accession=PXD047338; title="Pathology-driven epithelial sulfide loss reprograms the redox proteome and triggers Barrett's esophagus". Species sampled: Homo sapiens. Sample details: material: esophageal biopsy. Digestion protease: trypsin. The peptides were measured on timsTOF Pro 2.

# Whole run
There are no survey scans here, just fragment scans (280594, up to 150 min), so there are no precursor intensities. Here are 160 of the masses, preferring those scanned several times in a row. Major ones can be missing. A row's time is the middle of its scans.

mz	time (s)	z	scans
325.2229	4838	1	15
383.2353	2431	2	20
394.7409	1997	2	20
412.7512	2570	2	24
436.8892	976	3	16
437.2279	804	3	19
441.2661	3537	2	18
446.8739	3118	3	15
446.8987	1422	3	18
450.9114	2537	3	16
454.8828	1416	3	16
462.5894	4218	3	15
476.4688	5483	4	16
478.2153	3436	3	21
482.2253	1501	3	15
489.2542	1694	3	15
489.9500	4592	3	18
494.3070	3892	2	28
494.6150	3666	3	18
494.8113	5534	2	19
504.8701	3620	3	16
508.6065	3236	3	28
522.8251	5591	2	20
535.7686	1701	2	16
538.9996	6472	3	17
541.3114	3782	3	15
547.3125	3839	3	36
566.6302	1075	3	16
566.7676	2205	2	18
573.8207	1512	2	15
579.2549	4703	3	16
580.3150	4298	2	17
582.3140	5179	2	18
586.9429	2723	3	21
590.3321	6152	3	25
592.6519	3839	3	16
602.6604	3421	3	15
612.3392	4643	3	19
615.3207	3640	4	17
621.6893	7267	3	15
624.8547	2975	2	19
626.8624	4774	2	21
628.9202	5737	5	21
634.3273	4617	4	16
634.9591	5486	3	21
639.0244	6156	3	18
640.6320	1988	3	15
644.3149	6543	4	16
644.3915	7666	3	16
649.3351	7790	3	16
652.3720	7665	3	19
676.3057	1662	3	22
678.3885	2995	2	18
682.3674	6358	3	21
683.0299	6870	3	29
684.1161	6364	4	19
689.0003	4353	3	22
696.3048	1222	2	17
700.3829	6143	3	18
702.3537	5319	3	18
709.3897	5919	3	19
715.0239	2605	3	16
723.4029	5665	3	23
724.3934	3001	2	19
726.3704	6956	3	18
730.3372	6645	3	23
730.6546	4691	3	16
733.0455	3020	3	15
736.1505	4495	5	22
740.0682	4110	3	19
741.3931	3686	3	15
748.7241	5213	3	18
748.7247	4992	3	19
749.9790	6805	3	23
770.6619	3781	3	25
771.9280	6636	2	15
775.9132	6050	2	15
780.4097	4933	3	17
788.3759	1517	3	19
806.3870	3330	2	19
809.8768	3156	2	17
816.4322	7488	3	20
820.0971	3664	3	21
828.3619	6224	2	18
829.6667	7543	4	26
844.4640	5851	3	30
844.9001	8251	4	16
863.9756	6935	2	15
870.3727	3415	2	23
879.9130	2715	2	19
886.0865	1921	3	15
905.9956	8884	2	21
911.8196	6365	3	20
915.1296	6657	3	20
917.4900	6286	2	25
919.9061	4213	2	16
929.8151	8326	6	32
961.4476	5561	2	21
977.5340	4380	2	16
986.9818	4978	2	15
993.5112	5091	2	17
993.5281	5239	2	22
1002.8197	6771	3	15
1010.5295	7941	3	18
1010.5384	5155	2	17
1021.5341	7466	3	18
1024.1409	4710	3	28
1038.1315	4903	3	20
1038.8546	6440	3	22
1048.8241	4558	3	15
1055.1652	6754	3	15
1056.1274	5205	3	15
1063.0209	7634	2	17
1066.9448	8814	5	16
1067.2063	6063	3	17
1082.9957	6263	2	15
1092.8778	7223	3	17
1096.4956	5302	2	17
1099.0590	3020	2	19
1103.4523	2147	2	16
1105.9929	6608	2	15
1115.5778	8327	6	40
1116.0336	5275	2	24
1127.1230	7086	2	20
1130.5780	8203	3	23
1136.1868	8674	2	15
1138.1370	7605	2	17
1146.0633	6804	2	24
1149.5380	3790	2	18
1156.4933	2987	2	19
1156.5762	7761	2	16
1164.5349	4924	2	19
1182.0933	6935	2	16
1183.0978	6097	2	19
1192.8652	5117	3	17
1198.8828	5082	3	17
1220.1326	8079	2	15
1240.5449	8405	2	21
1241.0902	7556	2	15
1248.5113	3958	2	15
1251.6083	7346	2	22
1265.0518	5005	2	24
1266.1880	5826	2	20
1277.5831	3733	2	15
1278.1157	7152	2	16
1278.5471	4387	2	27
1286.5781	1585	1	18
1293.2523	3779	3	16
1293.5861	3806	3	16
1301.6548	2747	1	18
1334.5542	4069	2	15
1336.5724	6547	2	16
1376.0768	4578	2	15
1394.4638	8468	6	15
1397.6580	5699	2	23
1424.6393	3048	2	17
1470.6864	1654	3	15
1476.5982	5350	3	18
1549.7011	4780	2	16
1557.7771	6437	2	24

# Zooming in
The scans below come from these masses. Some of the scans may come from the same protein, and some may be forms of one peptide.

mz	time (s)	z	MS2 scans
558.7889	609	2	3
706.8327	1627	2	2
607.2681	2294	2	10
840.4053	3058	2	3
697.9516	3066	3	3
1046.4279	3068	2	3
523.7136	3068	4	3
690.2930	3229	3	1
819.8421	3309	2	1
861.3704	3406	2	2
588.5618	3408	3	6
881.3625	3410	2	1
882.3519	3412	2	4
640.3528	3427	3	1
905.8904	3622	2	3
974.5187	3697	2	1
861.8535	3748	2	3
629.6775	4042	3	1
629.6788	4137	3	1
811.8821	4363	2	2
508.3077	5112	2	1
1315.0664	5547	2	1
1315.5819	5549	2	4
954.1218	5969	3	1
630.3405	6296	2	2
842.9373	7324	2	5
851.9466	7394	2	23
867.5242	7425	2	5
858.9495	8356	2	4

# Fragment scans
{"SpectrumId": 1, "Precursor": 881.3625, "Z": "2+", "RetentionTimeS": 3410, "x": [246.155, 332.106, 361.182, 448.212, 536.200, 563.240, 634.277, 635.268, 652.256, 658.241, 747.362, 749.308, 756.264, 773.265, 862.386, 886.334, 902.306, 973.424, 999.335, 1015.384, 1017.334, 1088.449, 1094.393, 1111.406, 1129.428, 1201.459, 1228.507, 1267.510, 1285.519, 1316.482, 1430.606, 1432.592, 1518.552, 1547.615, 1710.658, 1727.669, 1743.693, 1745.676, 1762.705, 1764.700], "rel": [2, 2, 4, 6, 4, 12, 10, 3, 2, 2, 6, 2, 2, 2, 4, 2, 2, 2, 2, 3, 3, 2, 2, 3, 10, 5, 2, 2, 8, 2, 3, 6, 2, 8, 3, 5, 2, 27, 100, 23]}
Fragment assignments: y2+ (246.155), y3+ (361.182), y4+ (448.212), y5+ (563.240), y6+ (634.277), y7+ (747.362), y8+ (862.386), y13+ (1430.606), b3+ (332.106), b5+ (536.200), b6+ (635.268), b7+ (749.308), b10-NH3+ (1111.406)
Call: SEDFGVNEDLADSDAR with a sodium ion in place of a proton (+21.982 Da) (unlocalised)
Estimated probability: 90%

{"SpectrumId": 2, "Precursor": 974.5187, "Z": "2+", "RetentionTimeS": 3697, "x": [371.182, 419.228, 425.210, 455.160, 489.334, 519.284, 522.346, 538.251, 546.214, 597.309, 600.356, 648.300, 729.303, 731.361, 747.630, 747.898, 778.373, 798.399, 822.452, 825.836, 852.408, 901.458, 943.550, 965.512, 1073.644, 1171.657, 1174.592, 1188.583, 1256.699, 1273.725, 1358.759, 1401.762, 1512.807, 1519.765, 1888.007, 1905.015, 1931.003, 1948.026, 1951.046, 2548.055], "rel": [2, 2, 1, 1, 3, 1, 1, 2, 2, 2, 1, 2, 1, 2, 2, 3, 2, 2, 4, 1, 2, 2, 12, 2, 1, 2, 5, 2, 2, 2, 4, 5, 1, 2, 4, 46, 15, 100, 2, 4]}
Fragment assignments: y4+ (489.334), y8+ (943.550), y10+ (1171.657), y12+ (1401.762), b4+ (419.228), b16++ (901.458), y13-NH3+ (1512.807), p-H2O++ (965.512), p+ (1948.026)
Call: AAYLQETGK[+43.0058]PLDETLKK
Estimated probability: 35%

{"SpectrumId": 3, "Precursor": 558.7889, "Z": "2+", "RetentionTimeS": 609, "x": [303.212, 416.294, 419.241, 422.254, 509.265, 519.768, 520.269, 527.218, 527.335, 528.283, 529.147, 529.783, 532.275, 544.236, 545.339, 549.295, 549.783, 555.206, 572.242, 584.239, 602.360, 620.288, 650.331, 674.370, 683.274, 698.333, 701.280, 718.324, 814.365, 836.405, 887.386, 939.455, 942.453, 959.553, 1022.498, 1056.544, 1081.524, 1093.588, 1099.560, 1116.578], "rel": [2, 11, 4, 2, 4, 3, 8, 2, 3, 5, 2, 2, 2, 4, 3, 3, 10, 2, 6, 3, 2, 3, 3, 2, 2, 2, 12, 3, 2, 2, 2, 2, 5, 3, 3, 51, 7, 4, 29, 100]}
Fragment assignments: y2+ (303.212), y3+ (416.294), y4+ (545.339), y5+ (698.333), y7++ (509.265), b3+ (419.241), b4+ (572.242), b5+ (701.280), b6+ (814.365), b7+ (942.453), y4-H2O+ (527.335), b4-NH3+ (555.206), b5-H2O+ (683.274), p-H2O++ (549.783)
Call: VYREELKR + an aluminium ion in place of three protons (+23.958 Da) (site open)
Estimated probability: 90%

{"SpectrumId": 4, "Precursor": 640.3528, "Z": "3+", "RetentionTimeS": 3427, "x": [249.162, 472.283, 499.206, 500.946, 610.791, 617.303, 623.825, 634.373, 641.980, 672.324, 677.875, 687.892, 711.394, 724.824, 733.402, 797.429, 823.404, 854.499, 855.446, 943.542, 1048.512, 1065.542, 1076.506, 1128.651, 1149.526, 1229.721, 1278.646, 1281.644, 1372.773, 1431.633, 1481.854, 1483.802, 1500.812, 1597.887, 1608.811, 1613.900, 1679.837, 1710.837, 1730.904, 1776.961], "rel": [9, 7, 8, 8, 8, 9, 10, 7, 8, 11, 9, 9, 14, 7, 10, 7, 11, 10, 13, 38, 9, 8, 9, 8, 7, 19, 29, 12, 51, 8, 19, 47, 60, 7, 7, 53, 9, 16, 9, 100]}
Fragment assignments: y6+ (733.402), y8+ (943.542), y8++ (472.283), y10+ (1128.651), y11+ (1229.721), y12+ (1372.773), y13+ (1500.812), y14+ (1613.900), y15+ (1776.961), y12-H2O++ (677.875), y13-NH3+ (1483.802), b6-H2O+ (672.324)
Call: AAYLQE[+14.0157]TGKPLDETLKK
Estimated probability: 85%

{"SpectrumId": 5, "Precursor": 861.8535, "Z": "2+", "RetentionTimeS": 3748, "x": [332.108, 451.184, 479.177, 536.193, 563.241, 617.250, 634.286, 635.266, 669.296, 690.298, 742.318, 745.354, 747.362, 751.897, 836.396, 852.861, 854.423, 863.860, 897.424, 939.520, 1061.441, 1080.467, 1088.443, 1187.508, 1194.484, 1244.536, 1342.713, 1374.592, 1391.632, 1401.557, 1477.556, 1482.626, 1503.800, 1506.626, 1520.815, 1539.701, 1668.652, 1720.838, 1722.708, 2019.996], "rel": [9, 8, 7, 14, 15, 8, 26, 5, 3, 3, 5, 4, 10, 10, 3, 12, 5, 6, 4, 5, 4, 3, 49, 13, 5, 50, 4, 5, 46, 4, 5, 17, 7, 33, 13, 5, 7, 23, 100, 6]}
Relative to scan 1, this peptide measures about 39.02 Da lighter. Recurring here: scan 1's b3+, b5+, b6+, y5+, y6+ and y7+.
Fragment assignments: y5+ (563.241), y6+ (634.286), y7+ (747.362), y10+ (1088.443), y11+ (1187.508), y12+ (1244.536), y14+ (1506.626), b3+ (332.108), b4+ (479.177), b5+ (536.193), b6+ (635.266), b14+ (1477.556), y13-NH3+ (1374.592), b6-H2O+ (617.250), a4+ (451.184), p-H2O++ (852.861), p+ (1722.708)
Call: SEDFGVN[-17.0265]EDLADSDAR
Estimated probability: 70%

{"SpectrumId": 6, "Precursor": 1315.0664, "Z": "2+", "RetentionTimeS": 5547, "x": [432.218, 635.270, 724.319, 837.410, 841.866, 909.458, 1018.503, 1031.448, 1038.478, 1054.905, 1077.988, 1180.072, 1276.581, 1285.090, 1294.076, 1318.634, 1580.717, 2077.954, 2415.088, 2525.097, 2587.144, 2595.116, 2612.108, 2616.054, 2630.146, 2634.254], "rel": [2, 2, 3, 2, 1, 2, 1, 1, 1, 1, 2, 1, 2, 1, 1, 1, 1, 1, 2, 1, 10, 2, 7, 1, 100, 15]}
Fragment assignments: y4+ (432.218), y6+ (724.319), y7+ (837.410), b6+ (635.270), y19-H2O++ (1038.478), y23-NH3+ (2525.097)
Call: SEDFGVNEDLADSDARALYEAGER
Estimated probability: 60%

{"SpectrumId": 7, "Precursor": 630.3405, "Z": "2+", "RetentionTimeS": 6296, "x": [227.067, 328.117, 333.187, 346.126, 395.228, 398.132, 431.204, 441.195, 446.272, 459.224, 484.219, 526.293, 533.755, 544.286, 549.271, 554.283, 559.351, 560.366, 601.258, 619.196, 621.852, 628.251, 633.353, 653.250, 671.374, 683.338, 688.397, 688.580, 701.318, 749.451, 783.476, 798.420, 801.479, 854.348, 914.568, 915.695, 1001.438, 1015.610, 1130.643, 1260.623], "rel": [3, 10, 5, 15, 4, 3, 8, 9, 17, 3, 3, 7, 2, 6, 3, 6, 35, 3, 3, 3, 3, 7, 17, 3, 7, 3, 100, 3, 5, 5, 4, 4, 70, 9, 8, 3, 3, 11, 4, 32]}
Fragment assignments: y3+ (333.187), y4+ (446.272), y5+ (559.351), y6+ (688.397), y7+ (801.479), y8+ (914.568), y9+ (1015.610), y10+ (1130.643), b3+ (346.126), y6-NH3+ (671.374), y7-H2O+ (783.476), b2-H2O+ (227.067), b3-H2O+ (328.117), b4-H2O+ (441.195), b5-H2O+ (554.283)
Call: EDTLIEILASR
Estimated probability: 99%

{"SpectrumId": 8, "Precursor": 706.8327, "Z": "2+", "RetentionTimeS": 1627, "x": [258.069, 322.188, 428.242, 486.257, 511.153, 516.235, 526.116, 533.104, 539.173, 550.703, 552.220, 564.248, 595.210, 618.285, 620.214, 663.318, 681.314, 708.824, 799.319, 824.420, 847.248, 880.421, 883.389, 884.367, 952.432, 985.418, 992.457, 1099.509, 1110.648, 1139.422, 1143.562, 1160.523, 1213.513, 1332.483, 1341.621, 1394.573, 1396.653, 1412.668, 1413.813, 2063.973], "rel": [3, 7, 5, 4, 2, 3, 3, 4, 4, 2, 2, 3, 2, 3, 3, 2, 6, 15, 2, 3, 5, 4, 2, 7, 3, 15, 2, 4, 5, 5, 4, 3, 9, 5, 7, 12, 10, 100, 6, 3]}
Fragment assignments: y2+ (322.188), y8+ (884.367), y9+ (985.418), y11+ (1213.513), y12+ (1341.621), b4+ (428.242), y5-NH3+ (564.248)
Call: AKDITSDTSGDFR
Estimated probability: 80%

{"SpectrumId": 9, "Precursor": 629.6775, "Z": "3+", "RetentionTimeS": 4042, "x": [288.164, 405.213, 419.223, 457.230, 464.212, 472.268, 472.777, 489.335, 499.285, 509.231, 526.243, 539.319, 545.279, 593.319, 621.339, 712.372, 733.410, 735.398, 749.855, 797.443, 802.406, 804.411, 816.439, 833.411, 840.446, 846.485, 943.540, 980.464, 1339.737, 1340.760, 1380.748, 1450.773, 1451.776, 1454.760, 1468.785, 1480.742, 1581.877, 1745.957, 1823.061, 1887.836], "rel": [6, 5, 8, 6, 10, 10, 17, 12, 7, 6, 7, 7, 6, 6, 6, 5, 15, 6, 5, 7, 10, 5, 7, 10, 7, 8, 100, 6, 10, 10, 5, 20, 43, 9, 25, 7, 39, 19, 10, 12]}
Fragment assignments: y4+ (489.335), y6+ (733.410), y7+ (846.485), y8+ (943.540), y8++ (472.268), y12+ (1340.760), y13+ (1468.785), y14+ (1581.877), b4+ (419.223), y13-H2O+ (1450.773), y13-NH3+ (1451.776)
Call: AAYLQET[-18.0106]GKPLDETLKK
Estimated probability: 20%
Other possibilities: AAYLQE[-18.0106]TGKPLDETLKK (prob. 15%)
The doubt is over which residue is modified.

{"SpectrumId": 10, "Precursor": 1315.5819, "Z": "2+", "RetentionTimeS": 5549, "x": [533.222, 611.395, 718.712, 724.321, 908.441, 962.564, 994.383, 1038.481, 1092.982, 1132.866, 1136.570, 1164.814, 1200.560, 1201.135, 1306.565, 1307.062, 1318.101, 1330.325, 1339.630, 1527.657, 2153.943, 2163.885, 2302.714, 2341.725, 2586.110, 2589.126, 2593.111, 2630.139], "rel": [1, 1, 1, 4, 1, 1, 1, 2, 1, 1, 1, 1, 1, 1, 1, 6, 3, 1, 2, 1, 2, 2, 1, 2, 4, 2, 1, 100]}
Fragment assignments: y6+ (724.321), y8+ (908.441), y19-H2O++ (1038.481), p-NH3++ (1306.565), p-NH3++ isotope (1307.062)
Call: SEDFGVNEDLADSDARALYEAGER with an M+1 precursor
Estimated probability: 55%

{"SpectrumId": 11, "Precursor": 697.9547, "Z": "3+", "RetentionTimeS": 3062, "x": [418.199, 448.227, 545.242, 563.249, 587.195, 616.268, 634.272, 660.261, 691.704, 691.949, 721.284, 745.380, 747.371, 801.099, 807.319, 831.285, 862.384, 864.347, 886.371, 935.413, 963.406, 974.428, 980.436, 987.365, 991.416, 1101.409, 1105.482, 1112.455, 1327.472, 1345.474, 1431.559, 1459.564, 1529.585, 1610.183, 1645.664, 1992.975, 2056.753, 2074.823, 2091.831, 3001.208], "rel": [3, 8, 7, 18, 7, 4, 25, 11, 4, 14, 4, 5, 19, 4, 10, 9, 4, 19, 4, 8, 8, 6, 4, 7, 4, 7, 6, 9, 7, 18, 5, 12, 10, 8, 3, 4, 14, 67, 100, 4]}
Fragment assignments: none
Call: unidentified

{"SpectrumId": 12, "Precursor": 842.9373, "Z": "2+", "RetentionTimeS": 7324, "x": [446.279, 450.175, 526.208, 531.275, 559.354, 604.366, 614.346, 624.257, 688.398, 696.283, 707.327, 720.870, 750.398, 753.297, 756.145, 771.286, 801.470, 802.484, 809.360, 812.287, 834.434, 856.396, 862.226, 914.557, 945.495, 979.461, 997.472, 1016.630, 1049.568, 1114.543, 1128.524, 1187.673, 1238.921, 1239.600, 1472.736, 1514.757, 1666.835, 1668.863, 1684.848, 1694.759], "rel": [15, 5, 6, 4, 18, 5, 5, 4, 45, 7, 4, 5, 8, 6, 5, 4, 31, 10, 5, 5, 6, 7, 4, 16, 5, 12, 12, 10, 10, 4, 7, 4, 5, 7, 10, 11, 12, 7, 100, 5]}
Fragment assignments: y4+ (446.279), y5+ (559.354), y6+ (688.398), y7+ (801.470), y8+ (914.557), y14+ (1514.757), b10+ (997.472), b12+ (1239.600), y13-NH3++ (720.870), b8-H2O+ (753.297), b10-H2O+ (979.461), p-NH3++ (834.434)
Call: GLGT[-18.0106]DEDTLIEILASR
Estimated probability: 10%
Other possibilities: GLGTDEDT[-18.0106]LIEILASR (prob. 10%); GLGTD[-18.0106]EDTLIEILASR (prob. 5%); GLGTDED[-18.0106]TLIEILASR (prob. 5%)
The doubt is over which residue is modified.

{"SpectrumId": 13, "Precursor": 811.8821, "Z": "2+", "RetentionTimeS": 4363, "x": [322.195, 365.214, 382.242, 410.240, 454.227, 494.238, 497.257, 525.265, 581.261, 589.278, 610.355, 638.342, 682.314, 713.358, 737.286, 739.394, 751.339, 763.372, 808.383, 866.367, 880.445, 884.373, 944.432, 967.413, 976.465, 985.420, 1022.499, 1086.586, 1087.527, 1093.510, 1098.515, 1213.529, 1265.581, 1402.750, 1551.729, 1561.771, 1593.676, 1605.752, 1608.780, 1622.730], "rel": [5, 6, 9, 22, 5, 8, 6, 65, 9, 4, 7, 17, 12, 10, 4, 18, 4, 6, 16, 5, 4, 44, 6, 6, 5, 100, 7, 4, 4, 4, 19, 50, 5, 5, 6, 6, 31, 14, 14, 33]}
Fragment assignments: y4+ (494.238), y5+ (581.261), y6+ (682.314), y8+ (884.373), y9+ (985.420), y10+ (1098.515), y11+ (1213.529), y14++ (763.372), b4+ (410.240), b5+ (525.265), b6+ (638.342), b7+ (739.394), y8-H2O+ (866.367), y9-H2O+ (967.413), a4+ (382.242), a6+ (610.355)
Call: D[-18.0106]LAKDITSDTSGDFR
Estimated probability: 80%

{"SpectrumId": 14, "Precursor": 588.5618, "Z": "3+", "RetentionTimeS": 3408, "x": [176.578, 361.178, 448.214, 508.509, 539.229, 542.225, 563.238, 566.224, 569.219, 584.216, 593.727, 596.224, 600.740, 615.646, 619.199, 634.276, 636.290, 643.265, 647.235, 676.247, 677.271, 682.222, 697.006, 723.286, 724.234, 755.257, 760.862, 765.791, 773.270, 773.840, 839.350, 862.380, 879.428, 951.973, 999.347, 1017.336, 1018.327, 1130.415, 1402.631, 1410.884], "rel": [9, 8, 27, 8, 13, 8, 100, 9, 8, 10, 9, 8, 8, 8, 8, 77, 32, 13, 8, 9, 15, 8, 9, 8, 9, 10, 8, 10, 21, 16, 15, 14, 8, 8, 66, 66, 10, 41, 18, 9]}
Fragment assignments: y3+ (361.178), y4+ (448.214), y5+ (563.238), y6+ (634.276), y8+ (862.380), y12++ (643.265), b9+ (1017.336), b10+ (1130.415), y14-NH3++ (765.791)
Call: SEDFGVNEDLADSDAR and an aluminium ion in place of three protons (+23.958 Da), position not fixed by the fragments
Estimated probability: 40%

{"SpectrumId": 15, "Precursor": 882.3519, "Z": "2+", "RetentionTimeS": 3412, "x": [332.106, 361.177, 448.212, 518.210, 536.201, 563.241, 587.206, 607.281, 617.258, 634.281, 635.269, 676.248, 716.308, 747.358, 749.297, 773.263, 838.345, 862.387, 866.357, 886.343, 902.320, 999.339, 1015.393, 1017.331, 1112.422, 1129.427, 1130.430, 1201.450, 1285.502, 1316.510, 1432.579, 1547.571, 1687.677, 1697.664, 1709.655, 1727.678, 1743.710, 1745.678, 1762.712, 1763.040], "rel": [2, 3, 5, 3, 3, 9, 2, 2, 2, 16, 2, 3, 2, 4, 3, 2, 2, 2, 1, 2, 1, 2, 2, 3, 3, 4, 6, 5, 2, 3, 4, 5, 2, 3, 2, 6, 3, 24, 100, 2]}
Compared with scan 1, this peptide measures about 1.98 Da heavier. Shared peaks include scan 1's b6+, b7+, y3+, y4+, y5+, y6+, y7+ and y8+. Moved by the same mass: scan 1's y13+ to 1432.579.
Fragment assignments: y3+ (361.177), y4+ (448.212), y5+ (563.241), y6+ (634.281), y7+ (747.358), y8+ (862.387), y9+ (1015.393), y10+ (1129.427), y12+ (1285.502), y13+ (1432.579), b3+ (332.106), b5+ (536.201), b6+ (635.269), b7+ (749.297), b8+ (902.320), b9+ (1017.331), b10+ (1130.430), b11+ (1201.450), b12+ (1316.510), b6-H2O+ (617.258), b9-H2O+ (999.339), b10-H2O+ (1112.422)
Call: SEDFGVNEDLADSDAR and an aluminium ion in place of three protons (+23.958 Da), position not fixed by the fragments
Estimated probability: 90%

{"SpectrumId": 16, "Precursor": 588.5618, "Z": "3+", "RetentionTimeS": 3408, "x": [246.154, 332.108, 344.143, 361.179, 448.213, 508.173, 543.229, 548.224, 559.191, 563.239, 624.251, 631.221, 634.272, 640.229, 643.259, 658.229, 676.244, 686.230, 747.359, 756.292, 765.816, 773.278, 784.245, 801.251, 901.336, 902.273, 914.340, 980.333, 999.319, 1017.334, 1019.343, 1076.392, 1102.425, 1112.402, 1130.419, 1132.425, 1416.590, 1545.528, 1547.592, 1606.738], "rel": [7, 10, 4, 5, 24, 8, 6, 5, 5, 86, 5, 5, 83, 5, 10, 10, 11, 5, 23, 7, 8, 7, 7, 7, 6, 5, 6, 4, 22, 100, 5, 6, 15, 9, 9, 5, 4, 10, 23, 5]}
The same neutral mass as scan 15, in a different charge state and at about the same time. A modification may sit on another residue here, which would move the fragments between the two sites. Shared peaks include that scan's b3+, b9+, b10+, y3+, y4+, y5+, y6+ and y7+.
Fragment assignments: y2+ (246.154), y3+ (361.179), y4+ (448.213), y5+ (563.239), y6+ (634.272), y7+ (747.359), y12++ (643.259), y14+ (1547.592), b3+ (332.108), b9+ (1017.334), b10+ (1130.419), b9-H2O+ (999.319), b10-H2O+ (1112.402), a10+ (1102.425)
Call: SEDFGVNEDLADSDAR plus an aluminium ion in place of three protons (+23.958 Da), site not determined
Estimated probability: 90%

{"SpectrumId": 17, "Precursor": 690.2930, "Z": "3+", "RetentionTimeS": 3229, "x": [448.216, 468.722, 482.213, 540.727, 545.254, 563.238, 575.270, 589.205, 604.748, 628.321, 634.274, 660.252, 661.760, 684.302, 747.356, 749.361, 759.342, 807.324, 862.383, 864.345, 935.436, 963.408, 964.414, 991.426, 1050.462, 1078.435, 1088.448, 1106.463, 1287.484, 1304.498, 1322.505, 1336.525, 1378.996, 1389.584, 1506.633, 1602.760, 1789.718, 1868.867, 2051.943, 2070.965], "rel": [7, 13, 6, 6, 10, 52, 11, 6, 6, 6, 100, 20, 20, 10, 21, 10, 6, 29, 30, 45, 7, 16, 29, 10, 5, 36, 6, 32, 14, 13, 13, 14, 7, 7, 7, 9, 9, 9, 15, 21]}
Relative to scan 15, this peptide measures about 305.17 Da heavier. Shared peaks include scan 15's y4+, y5+, y6+, y7+ and y8+. Moved by the same mass: that scan's b9+ to 1322.505 (b12+ here), b11+ to 1506.633 (b14+ here).
Fragment assignments: y4+ (448.216), y5+ (563.238), y6+ (634.274), y7+ (747.356), y8+ (862.383), y9+ (991.426), y10+ (1106.463), b6+ (660.252), b7+ (807.324), b8+ (864.345), b9+ (963.408), b9++ (482.213), b10+ (1078.435), b12+ (1322.505), b12++ (661.760), b14+ (1506.633), y10-H2O+ (1088.448), b12-H2O+ (1304.498)
Call: GDRSEDFGVN[+0.9840]EDLADSDAR
Estimated probability: 99%

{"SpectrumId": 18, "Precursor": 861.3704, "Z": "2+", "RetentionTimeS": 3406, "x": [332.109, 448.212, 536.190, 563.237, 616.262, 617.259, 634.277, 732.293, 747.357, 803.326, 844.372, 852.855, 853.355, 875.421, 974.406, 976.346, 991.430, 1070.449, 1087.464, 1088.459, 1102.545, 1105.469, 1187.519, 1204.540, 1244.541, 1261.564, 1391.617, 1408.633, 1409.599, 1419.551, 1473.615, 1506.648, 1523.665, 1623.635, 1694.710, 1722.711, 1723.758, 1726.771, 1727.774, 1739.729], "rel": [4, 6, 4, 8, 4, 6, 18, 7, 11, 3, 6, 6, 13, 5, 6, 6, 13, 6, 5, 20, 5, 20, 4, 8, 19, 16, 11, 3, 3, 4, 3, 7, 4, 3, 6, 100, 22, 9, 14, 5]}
Fragment assignments: y4+ (448.212), y5+ (563.237), y6+ (634.277), y7+ (747.357), y9+ (991.430), y10+ (1105.469), y11+ (1204.540), y12+ (1261.564), y13+ (1408.633), y14+ (1523.665), b6+ (617.259), b10+ (1088.459), y6-H2O+ (616.262), y8-H2O+ (844.372), y9-NH3+ (974.406), y10-H2O+ (1087.464), y11-NH3+ (1187.519), y12-NH3+ (1244.541), y13-NH3+ (1391.617), y14-NH3+ (1506.648), b10-H2O+ (1070.449), p-NH3++ (852.855)
Call: SE[-18.0106]DFGVNEDLADSDAR
Estimated probability: 40%
Other possibilities: S[-18.0106]EDFGVNEDLADSDAR (prob. 40%); SED[-18.0106]FGVNEDLADSDAR (prob. 10%)
The doubt is over which residue is modified.

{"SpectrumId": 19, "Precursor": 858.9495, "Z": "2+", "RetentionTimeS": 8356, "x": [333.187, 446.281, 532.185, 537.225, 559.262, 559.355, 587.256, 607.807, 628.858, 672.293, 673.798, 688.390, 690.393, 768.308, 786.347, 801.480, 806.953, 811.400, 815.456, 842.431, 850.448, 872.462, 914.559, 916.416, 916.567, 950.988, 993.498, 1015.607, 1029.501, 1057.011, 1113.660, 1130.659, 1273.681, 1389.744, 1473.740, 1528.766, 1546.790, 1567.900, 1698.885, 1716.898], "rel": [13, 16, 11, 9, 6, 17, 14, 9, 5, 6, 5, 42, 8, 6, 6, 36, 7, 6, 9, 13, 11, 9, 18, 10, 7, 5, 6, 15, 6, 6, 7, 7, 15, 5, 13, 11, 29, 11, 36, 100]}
Compared with scan 7, the neutral mass is about 457.22 Da heavier. Recurring here: scan 7's y3+, y4+, y5+, y6+, y7+, y8+, y9+ and y10+.
Fragment assignments: y3+ (333.187), y4+ (446.281), y5+ (559.355), y6+ (688.390), y7+ (801.480), y8+ (914.559), y9+ (1015.607), y10+ (1130.659), y11+ (1273.681), y14+ (1546.790), b6+ (587.256), b9+ (916.416), b10+ (1029.501), y14-H2O+ (1528.766), p-NH3++ (850.448), p+ (1716.898)
Call: GLGTDE[+14.0157]DTLIEILASR
Estimated probability: 75%
Other possibilities: GLGTDED[+14.0157]TLIEILASR (prob. 15%)
The doubt is over which residue is modified.

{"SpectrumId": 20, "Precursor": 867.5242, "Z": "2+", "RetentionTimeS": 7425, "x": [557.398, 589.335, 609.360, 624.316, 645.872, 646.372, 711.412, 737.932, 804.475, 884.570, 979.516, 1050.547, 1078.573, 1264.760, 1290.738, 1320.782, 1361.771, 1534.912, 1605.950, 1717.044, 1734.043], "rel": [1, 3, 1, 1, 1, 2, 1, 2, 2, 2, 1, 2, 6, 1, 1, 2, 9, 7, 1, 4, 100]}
Fragment assignments: y5+ (557.398), y8+ (884.570), y12+ (1320.782), y13++ (711.412), y14+ (1534.912), y15+ (1605.950), b9+ (979.516), b11++ (589.335), b12+ (1290.738), b12++ (645.872), b13+ (1361.771), b14++ (737.932), p+ (1734.043)
Call: KALTGHLEEVVLALLK
Estimated probability: 99%

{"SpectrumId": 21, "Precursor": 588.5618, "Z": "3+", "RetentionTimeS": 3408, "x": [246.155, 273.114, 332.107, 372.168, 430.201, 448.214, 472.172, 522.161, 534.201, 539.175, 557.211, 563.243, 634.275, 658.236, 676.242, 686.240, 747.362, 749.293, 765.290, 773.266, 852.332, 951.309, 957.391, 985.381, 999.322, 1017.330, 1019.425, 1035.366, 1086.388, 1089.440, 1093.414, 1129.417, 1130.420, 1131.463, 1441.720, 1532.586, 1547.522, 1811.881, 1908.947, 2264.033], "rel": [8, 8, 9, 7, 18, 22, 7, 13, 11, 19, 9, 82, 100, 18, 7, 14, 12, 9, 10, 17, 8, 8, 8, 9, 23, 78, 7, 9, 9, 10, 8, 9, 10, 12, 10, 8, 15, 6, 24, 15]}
Fragment assignments: none
Call: unknown

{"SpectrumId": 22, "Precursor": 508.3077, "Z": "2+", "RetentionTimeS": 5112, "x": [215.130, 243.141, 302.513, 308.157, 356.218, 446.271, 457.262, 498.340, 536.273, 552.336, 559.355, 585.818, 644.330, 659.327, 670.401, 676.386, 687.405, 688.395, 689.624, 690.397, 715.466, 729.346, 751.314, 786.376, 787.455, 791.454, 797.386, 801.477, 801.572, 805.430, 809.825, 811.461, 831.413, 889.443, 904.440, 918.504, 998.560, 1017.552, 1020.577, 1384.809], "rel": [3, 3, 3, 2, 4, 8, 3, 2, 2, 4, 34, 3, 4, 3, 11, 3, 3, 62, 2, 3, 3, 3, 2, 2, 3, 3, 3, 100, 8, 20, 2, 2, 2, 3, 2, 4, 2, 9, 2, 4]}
Against scan 7, the neutral mass is about 244.07 Da lighter. Recurring here: scan 7's y4+, y5+, y6+ and y7+.
Fragment assignments: y4+ (446.271), y5+ (559.355), y6+ (688.395), y7+ (801.477), b4+ (457.262), y4-NH3++ (215.130), b5-H2O+ (552.336), int(LIE) (356.218)
Call: TLIEILASR
Estimated probability: 99%

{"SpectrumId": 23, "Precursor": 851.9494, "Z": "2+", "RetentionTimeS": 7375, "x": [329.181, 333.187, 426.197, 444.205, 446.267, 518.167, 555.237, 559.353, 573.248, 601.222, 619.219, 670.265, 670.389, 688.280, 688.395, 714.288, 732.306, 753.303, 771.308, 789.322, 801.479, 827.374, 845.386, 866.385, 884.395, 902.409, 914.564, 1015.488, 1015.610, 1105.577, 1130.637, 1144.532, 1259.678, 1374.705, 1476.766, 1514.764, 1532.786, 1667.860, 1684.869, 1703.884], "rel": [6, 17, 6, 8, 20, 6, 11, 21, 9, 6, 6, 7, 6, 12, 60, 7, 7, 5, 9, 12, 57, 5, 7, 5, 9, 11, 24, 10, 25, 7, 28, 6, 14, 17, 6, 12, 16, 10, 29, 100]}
Relative to scan 7, this peptide measures about 443.22 Da heavier. Shared peaks include that scan's y3+, y4+, y5+, y6+, y7+, y8+, y9+ and y10+.
Fragment assignments: y3+ (333.187), y4+ (446.267), y5+ (559.353), y6+ (688.395), y7+ (801.479), y8+ (914.564), y9+ (1015.610), y10+ (1130.637), y11+ (1259.678), y12+ (1374.705), y14+ (1532.786), b4+ (329.181), b5+ (444.205), b6+ (573.248), b7+ (688.280), b8+ (789.322), b9+ (902.409), b10+ (1015.488), b11+ (1144.532), y6-H2O+ (670.389), y14-H2O+ (1514.764), b5-H2O+ (426.197), b6-H2O+ (555.237), b7-H2O+ (670.265), b8-H2O+ (771.308), b9-H2O+ (884.395)
Call: GLGTDEDTLIEILASR
Estimated probability: 99%

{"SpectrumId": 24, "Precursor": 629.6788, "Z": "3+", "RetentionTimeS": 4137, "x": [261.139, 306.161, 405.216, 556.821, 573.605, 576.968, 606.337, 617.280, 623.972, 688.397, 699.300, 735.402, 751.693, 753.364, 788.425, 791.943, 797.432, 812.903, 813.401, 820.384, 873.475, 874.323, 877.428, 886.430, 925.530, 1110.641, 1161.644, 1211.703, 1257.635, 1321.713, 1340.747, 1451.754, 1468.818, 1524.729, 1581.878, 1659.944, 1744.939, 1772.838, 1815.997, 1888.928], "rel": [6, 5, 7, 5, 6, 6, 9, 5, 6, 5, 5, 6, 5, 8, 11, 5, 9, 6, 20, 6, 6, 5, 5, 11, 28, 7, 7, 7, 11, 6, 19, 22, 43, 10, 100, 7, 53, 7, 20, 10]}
Fragment assignments: y8+ (925.530), y10+ (1110.641), y11+ (1211.703), y12+ (1340.747), y13+ (1468.818), y14+ (1581.878), y15+ (1744.939), y16+ (1815.997), y13-NH3+ (1451.754), int(YLQ) (405.216)
Call: AAYLQETGKPLDET[-18.0106]LKK
Estimated probability: 30%
Other possibilities: AAYLQETGKPLD[-18.0106]ETLKK (prob. 30%); AAYLQETGKPLDE[-18.0106]TLKK (prob. 25%)
The doubt is over which residue is modified.

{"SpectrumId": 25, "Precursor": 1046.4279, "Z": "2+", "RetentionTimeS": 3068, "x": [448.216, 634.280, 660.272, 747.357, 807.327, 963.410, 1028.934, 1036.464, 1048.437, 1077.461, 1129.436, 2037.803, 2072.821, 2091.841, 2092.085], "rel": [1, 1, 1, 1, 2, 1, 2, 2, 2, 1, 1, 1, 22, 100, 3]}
Fragment assignments: y4+ (448.216), y6+ (634.280), y7+ (747.357), y10+ (1129.436), b7+ (807.327), b9+ (963.410), b10+ (1077.461), p+ (2091.841)
Call: GDRSEDFGVNEDLADSDAR plus an aluminium ion in place of three protons (+23.958 Da), site not determined
Estimated probability: 40%

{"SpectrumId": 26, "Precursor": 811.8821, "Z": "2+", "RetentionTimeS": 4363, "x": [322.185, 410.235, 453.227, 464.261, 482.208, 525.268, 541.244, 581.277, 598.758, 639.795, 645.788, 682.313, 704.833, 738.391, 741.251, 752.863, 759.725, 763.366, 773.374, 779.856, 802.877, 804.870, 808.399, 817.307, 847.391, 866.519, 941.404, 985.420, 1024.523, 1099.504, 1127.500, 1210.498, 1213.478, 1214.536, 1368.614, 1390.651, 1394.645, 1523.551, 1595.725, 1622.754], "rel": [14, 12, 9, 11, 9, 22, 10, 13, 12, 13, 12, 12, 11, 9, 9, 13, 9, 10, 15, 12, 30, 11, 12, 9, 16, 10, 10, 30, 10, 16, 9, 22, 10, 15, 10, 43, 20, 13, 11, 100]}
Fragment assignments: y2+ (322.185), y5+ (581.277), y6+ (682.313), y9+ (985.420), y14++ (763.366), b4+ (410.235), b5+ (525.268), y10-NH3++ (541.244), y11-NH3++ (598.758), y13-H2O+ (1394.645), p-H2O++ (802.877), p+ (1622.754)
Call: D[-18.0106]LAKDITSDTSGDFR
Estimated probability: 30%
Other possibilities: DLAKD[-18.0106]ITSDTSGDFR (prob. 5%)
The doubt is over which residue is modified.

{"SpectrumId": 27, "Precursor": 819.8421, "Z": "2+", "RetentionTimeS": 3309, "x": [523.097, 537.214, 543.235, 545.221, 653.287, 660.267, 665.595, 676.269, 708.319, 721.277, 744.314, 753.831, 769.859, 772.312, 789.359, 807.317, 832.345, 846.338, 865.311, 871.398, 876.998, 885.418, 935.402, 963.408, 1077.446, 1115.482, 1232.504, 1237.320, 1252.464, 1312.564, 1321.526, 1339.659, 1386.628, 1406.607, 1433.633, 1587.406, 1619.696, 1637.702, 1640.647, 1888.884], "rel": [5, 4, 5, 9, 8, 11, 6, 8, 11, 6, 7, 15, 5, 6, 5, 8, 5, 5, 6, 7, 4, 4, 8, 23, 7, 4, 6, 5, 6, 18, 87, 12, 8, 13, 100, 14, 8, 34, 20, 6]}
Against scan 17, this peptide measures about 430.19 Da lighter. Shared peaks include scan 17's b7+ and b9+. Shifted by that mass: that scan's y10+ to 676.269 (y6+ here).
Fragment assignments: y6+ (676.269), y8+ (832.345), b5+ (545.221), b7+ (807.317), b9+ (963.408), b10+ (1077.446), b12+ (1321.526), b8-H2O+ (846.338), b14-H2O++ (744.314)
Call: GDRSEDFGVNEDLAD
Estimated probability: 90%

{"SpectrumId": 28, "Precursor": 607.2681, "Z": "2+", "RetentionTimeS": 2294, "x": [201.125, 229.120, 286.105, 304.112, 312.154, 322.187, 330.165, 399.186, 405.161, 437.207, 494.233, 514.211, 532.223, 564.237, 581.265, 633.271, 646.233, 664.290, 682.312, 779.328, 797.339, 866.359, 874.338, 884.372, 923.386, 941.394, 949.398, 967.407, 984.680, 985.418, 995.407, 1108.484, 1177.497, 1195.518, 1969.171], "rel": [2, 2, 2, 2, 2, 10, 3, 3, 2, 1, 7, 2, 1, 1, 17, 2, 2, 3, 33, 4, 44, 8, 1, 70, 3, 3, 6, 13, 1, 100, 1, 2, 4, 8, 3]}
Fragment assignments: y2+ (322.187), y4+ (494.233), y5+ (581.265), y6+ (682.312), y7+ (797.339), y8+ (884.372), y9+ (985.418), b2+ (229.120), b3+ (330.165), b5+ (532.223), b6+ (633.271), y5-NH3+ (564.237), y7-H2O+ (779.328), y8-H2O+ (866.359), y9-H2O+ (967.407), b3-H2O+ (312.154), b4-H2O+ (399.186), b5-H2O+ (514.211), b9-H2O+ (874.338), a2+ (201.125), int(TSD) (304.112), int(TSDT) (405.161)
Call: DITSDTSGDFR
Estimated probability: 99%

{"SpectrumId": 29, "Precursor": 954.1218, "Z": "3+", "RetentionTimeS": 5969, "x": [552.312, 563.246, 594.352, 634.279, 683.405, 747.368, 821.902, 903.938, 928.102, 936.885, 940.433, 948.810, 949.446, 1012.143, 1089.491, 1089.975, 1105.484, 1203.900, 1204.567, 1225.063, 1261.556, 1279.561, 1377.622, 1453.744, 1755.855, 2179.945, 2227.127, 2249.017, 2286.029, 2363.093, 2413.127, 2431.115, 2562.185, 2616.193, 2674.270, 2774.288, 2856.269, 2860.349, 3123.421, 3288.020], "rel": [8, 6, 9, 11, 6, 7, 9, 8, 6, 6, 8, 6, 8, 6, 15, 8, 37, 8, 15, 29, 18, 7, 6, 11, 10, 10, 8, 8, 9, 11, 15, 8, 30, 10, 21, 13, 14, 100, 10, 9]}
Fragment assignments: y5+ (563.246), y6+ (634.279), y7+ (747.368), y10+ (1105.484), y11+ (1204.567), y12+ (1261.556), y20++ (1089.491), y21+ (2249.017), y23++ (1225.063), y24+ (2562.185), b7+ (683.405), b21+ (2227.127), b23+ (2413.127), y23-H2O+ (2431.115), b6-H2O+ (594.352), b11-H2O++ (552.312)
Call: NALLSLAKGD[-18.0106]RSEDFGVNEDLADSDAR
Estimated probability: 10%
Other possibilities: NALLSLAKGDRSED[-18.0106]FGVNEDLADSDAR (prob. 10%); NALLSLAKGDRSE[-18.0106]DFGVNEDLADSDAR (prob. 10%); NALLSLAKGDRS[-18.0106]EDFGVNEDLADSDAR (prob. 10%)
The doubt is over which residue is modified.

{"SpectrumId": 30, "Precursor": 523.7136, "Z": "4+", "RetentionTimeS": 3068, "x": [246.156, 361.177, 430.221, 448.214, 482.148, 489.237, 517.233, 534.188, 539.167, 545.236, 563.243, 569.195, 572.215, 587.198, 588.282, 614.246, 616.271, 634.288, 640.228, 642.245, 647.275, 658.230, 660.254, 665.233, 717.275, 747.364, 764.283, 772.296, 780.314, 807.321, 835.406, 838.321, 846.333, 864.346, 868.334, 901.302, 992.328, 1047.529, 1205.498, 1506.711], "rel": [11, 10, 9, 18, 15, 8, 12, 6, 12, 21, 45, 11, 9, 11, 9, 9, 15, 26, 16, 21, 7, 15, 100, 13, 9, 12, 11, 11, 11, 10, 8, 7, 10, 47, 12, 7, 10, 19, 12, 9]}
Against scan 15, the neutral mass is about 328.14 Da heavier. Shared peaks include that scan's y3+ and y4+. Moved by the same mass: scan 15's b3+ to 660.254 (b6+ here), b5+ to 864.346 (b8+ here).
Fragment assignments: y2+ (246.156), y3+ (361.177), y4+ (448.214), y5+ (587.198), y6+ (658.230), b5+ (545.236), b6+ (660.254), b7+ (807.321), b8+ (864.346), y5-H2O+ (569.195), y6-H2O+ (640.228), y8-H2O+ (868.334), b6-H2O+ (642.245), b8-H2O+ (846.333), a5+ (517.233)
Call: GDRSEDFGVNEDLADSDAR, carrying an aluminium ion in place of three protons (+23.958 Da) at an undetermined site
Estimated probability: 90%

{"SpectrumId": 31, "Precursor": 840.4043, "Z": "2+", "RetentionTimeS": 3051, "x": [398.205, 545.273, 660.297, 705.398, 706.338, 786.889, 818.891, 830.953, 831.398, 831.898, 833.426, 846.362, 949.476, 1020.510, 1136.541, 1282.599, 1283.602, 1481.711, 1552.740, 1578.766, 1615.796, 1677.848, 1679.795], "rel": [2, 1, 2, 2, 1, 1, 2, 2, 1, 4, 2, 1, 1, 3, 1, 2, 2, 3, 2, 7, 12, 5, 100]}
Fragment assignments: y6+ (705.398), y8+ (949.476), y9+ (1020.510), y11+ (1282.599), y13+ (1481.711), y14+ (1578.766), b4+ (398.205), b5+ (545.273), b6+ (660.297), b8+ (846.362), p-H2O++ (831.398), p-NH3++ (831.898), p+ (1679.795), y11+ isotope (1283.602)
Call: TPAQFDADELRAAM[+15.9949]K
Estimated probability: 99%

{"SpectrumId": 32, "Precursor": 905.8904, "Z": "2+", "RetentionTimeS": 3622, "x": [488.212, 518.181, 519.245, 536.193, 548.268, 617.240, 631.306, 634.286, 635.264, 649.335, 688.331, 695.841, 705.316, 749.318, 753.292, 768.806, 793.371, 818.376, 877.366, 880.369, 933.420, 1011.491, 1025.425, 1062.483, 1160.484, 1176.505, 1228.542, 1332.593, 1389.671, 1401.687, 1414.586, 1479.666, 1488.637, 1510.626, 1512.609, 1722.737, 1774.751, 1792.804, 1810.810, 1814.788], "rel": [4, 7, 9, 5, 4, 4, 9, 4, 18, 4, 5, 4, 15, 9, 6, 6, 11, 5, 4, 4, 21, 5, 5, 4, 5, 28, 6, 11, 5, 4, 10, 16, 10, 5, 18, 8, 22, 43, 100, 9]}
Relative to scan 15, the neutral mass is about 47.08 Da heavier. Recurring here: that scan's b5+ and b6+. Shifted by that mass: that scan's y9+ to 1062.483 (y10+ here), y10+ to 1176.505 (y11+ here), y12+ to 1332.593 (y13+ here), y13+ to 1479.666 (y14+ here).
Fragment assignments: y5+ (519.245), y6+ (634.286), y7+ (705.316), y9+ (933.420), y10+ (1062.483), y11+ (1176.505), y13+ (1332.593), y14+ (1479.666), b5+ (536.193), b6+ (635.264), b7+ (749.318), b5-H2O+ (518.181), b11-NH3+ (1160.484)
Call: SEDFGVNEDLADSDARA
Estimated probability: 99%

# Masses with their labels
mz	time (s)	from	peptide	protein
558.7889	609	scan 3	VYREELKR plus an aluminium ion in place of three protons (+23.958 Da), site not determined	ANXA1
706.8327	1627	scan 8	AKDITSDTSGDFR (uncertain)	ANXA1, if the peptide is right
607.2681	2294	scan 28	DITSDTSGDFR	ANXA1
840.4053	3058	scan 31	TPAQFDADELRAAM[+15.9949]K	ANXA1
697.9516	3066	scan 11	unassigned	-
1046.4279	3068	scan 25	GDRSEDFGVNEDLADSDAR and an aluminium ion in place of three protons (+23.958 Da), position not fixed by the fragments (only a guess)	ANXA1, if the peptide is right
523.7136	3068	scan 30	GDRSEDFGVNEDLADSDAR + an aluminium ion in place of three protons (+23.958 Da) (site open)	ANXA1
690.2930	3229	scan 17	GDRSEDFGVN[+0.9840]EDLADSDAR	ANXA1
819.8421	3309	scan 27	GDRSEDFGVNEDLAD	ANXA1
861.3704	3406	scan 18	SE[-18.0106]DFGVNEDLADSDAR (site uncertain)	ANXA1
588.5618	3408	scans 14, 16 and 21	SEDFGVNEDLADSDAR plus an aluminium ion in place of three protons (+23.958 Da), site not determined	ANXA1
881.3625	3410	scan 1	SEDFGVNEDLADSDAR, carrying a sodium ion in place of a proton (+21.982 Da) at an undetermined site	ANXA1
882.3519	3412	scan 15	SEDFGVNEDLADSDAR with an aluminium ion in place of three protons (+23.958 Da); the site is not settled	ANXA1
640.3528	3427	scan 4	AAYLQE[+14.0157]TGKPLDETLKK	ANXA1
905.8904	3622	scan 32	SEDFGVNEDLADSDARA	ANXA1
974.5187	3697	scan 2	AAYLQETGK[+43.0058]PLDETLKK (only a guess)	ANXA1, if the peptide is right
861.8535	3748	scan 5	SEDFGVN[-17.0265]EDLADSDAR (uncertain)	ANXA1, if the peptide is right
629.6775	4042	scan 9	AAYLQET[-18.0106]GKPLDETLKK (only a guess)	ANXA1, if the peptide is right
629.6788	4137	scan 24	AAYLQETGKPLDET[-18.0106]LKK (site uncertain)	ANXA1
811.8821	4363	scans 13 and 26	D[-18.0106]LAKDITSDTSGDFR (uncertain)	ANXA1, if the peptide is right
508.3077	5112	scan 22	TLIEILASR	ANXA1
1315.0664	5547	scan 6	SEDFGVNEDLADSDARALYEAGER (uncertain)	ANXA1, if the peptide is right
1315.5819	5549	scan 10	SEDFGVNEDLADSDARALYEAGER with an M+1 precursor (uncertain)	ANXA1, if the peptide is right
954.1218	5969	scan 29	NALLSLAKGD[-18.0106]RSEDFGVNEDLADSDAR (only a guess)	ANXA1, if the peptide is right
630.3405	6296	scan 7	EDTLIEILASR	ANXA1
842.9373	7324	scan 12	GLGT[-18.0106]DEDTLIEILASR (only a guess)	ANXA1, if the peptide is right
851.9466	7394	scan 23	GLGTDEDTLIEILASR	ANXA1
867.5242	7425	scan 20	KALTGHLEEVVLALLK	ANXA1
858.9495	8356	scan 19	GLGTDE[+14.0157]DTLIEILASR (site uncertain)	ANXA1

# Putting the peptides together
- Scans 1, 3, 4, 7, 15, 16, 17, 18, 19, 20, 22, 23, 24, 27, 28, 30, 31 and 32: 12 peptides of Annexin A1 (ANXA1, P04083). These scans cover residues 82-144, 155-162, 167-177 and 186-205 of its 346 residues. Scans 2, 5, 6, 8, 9, 10, 12, 13, 14, 25, 26 and 29 may belong here too.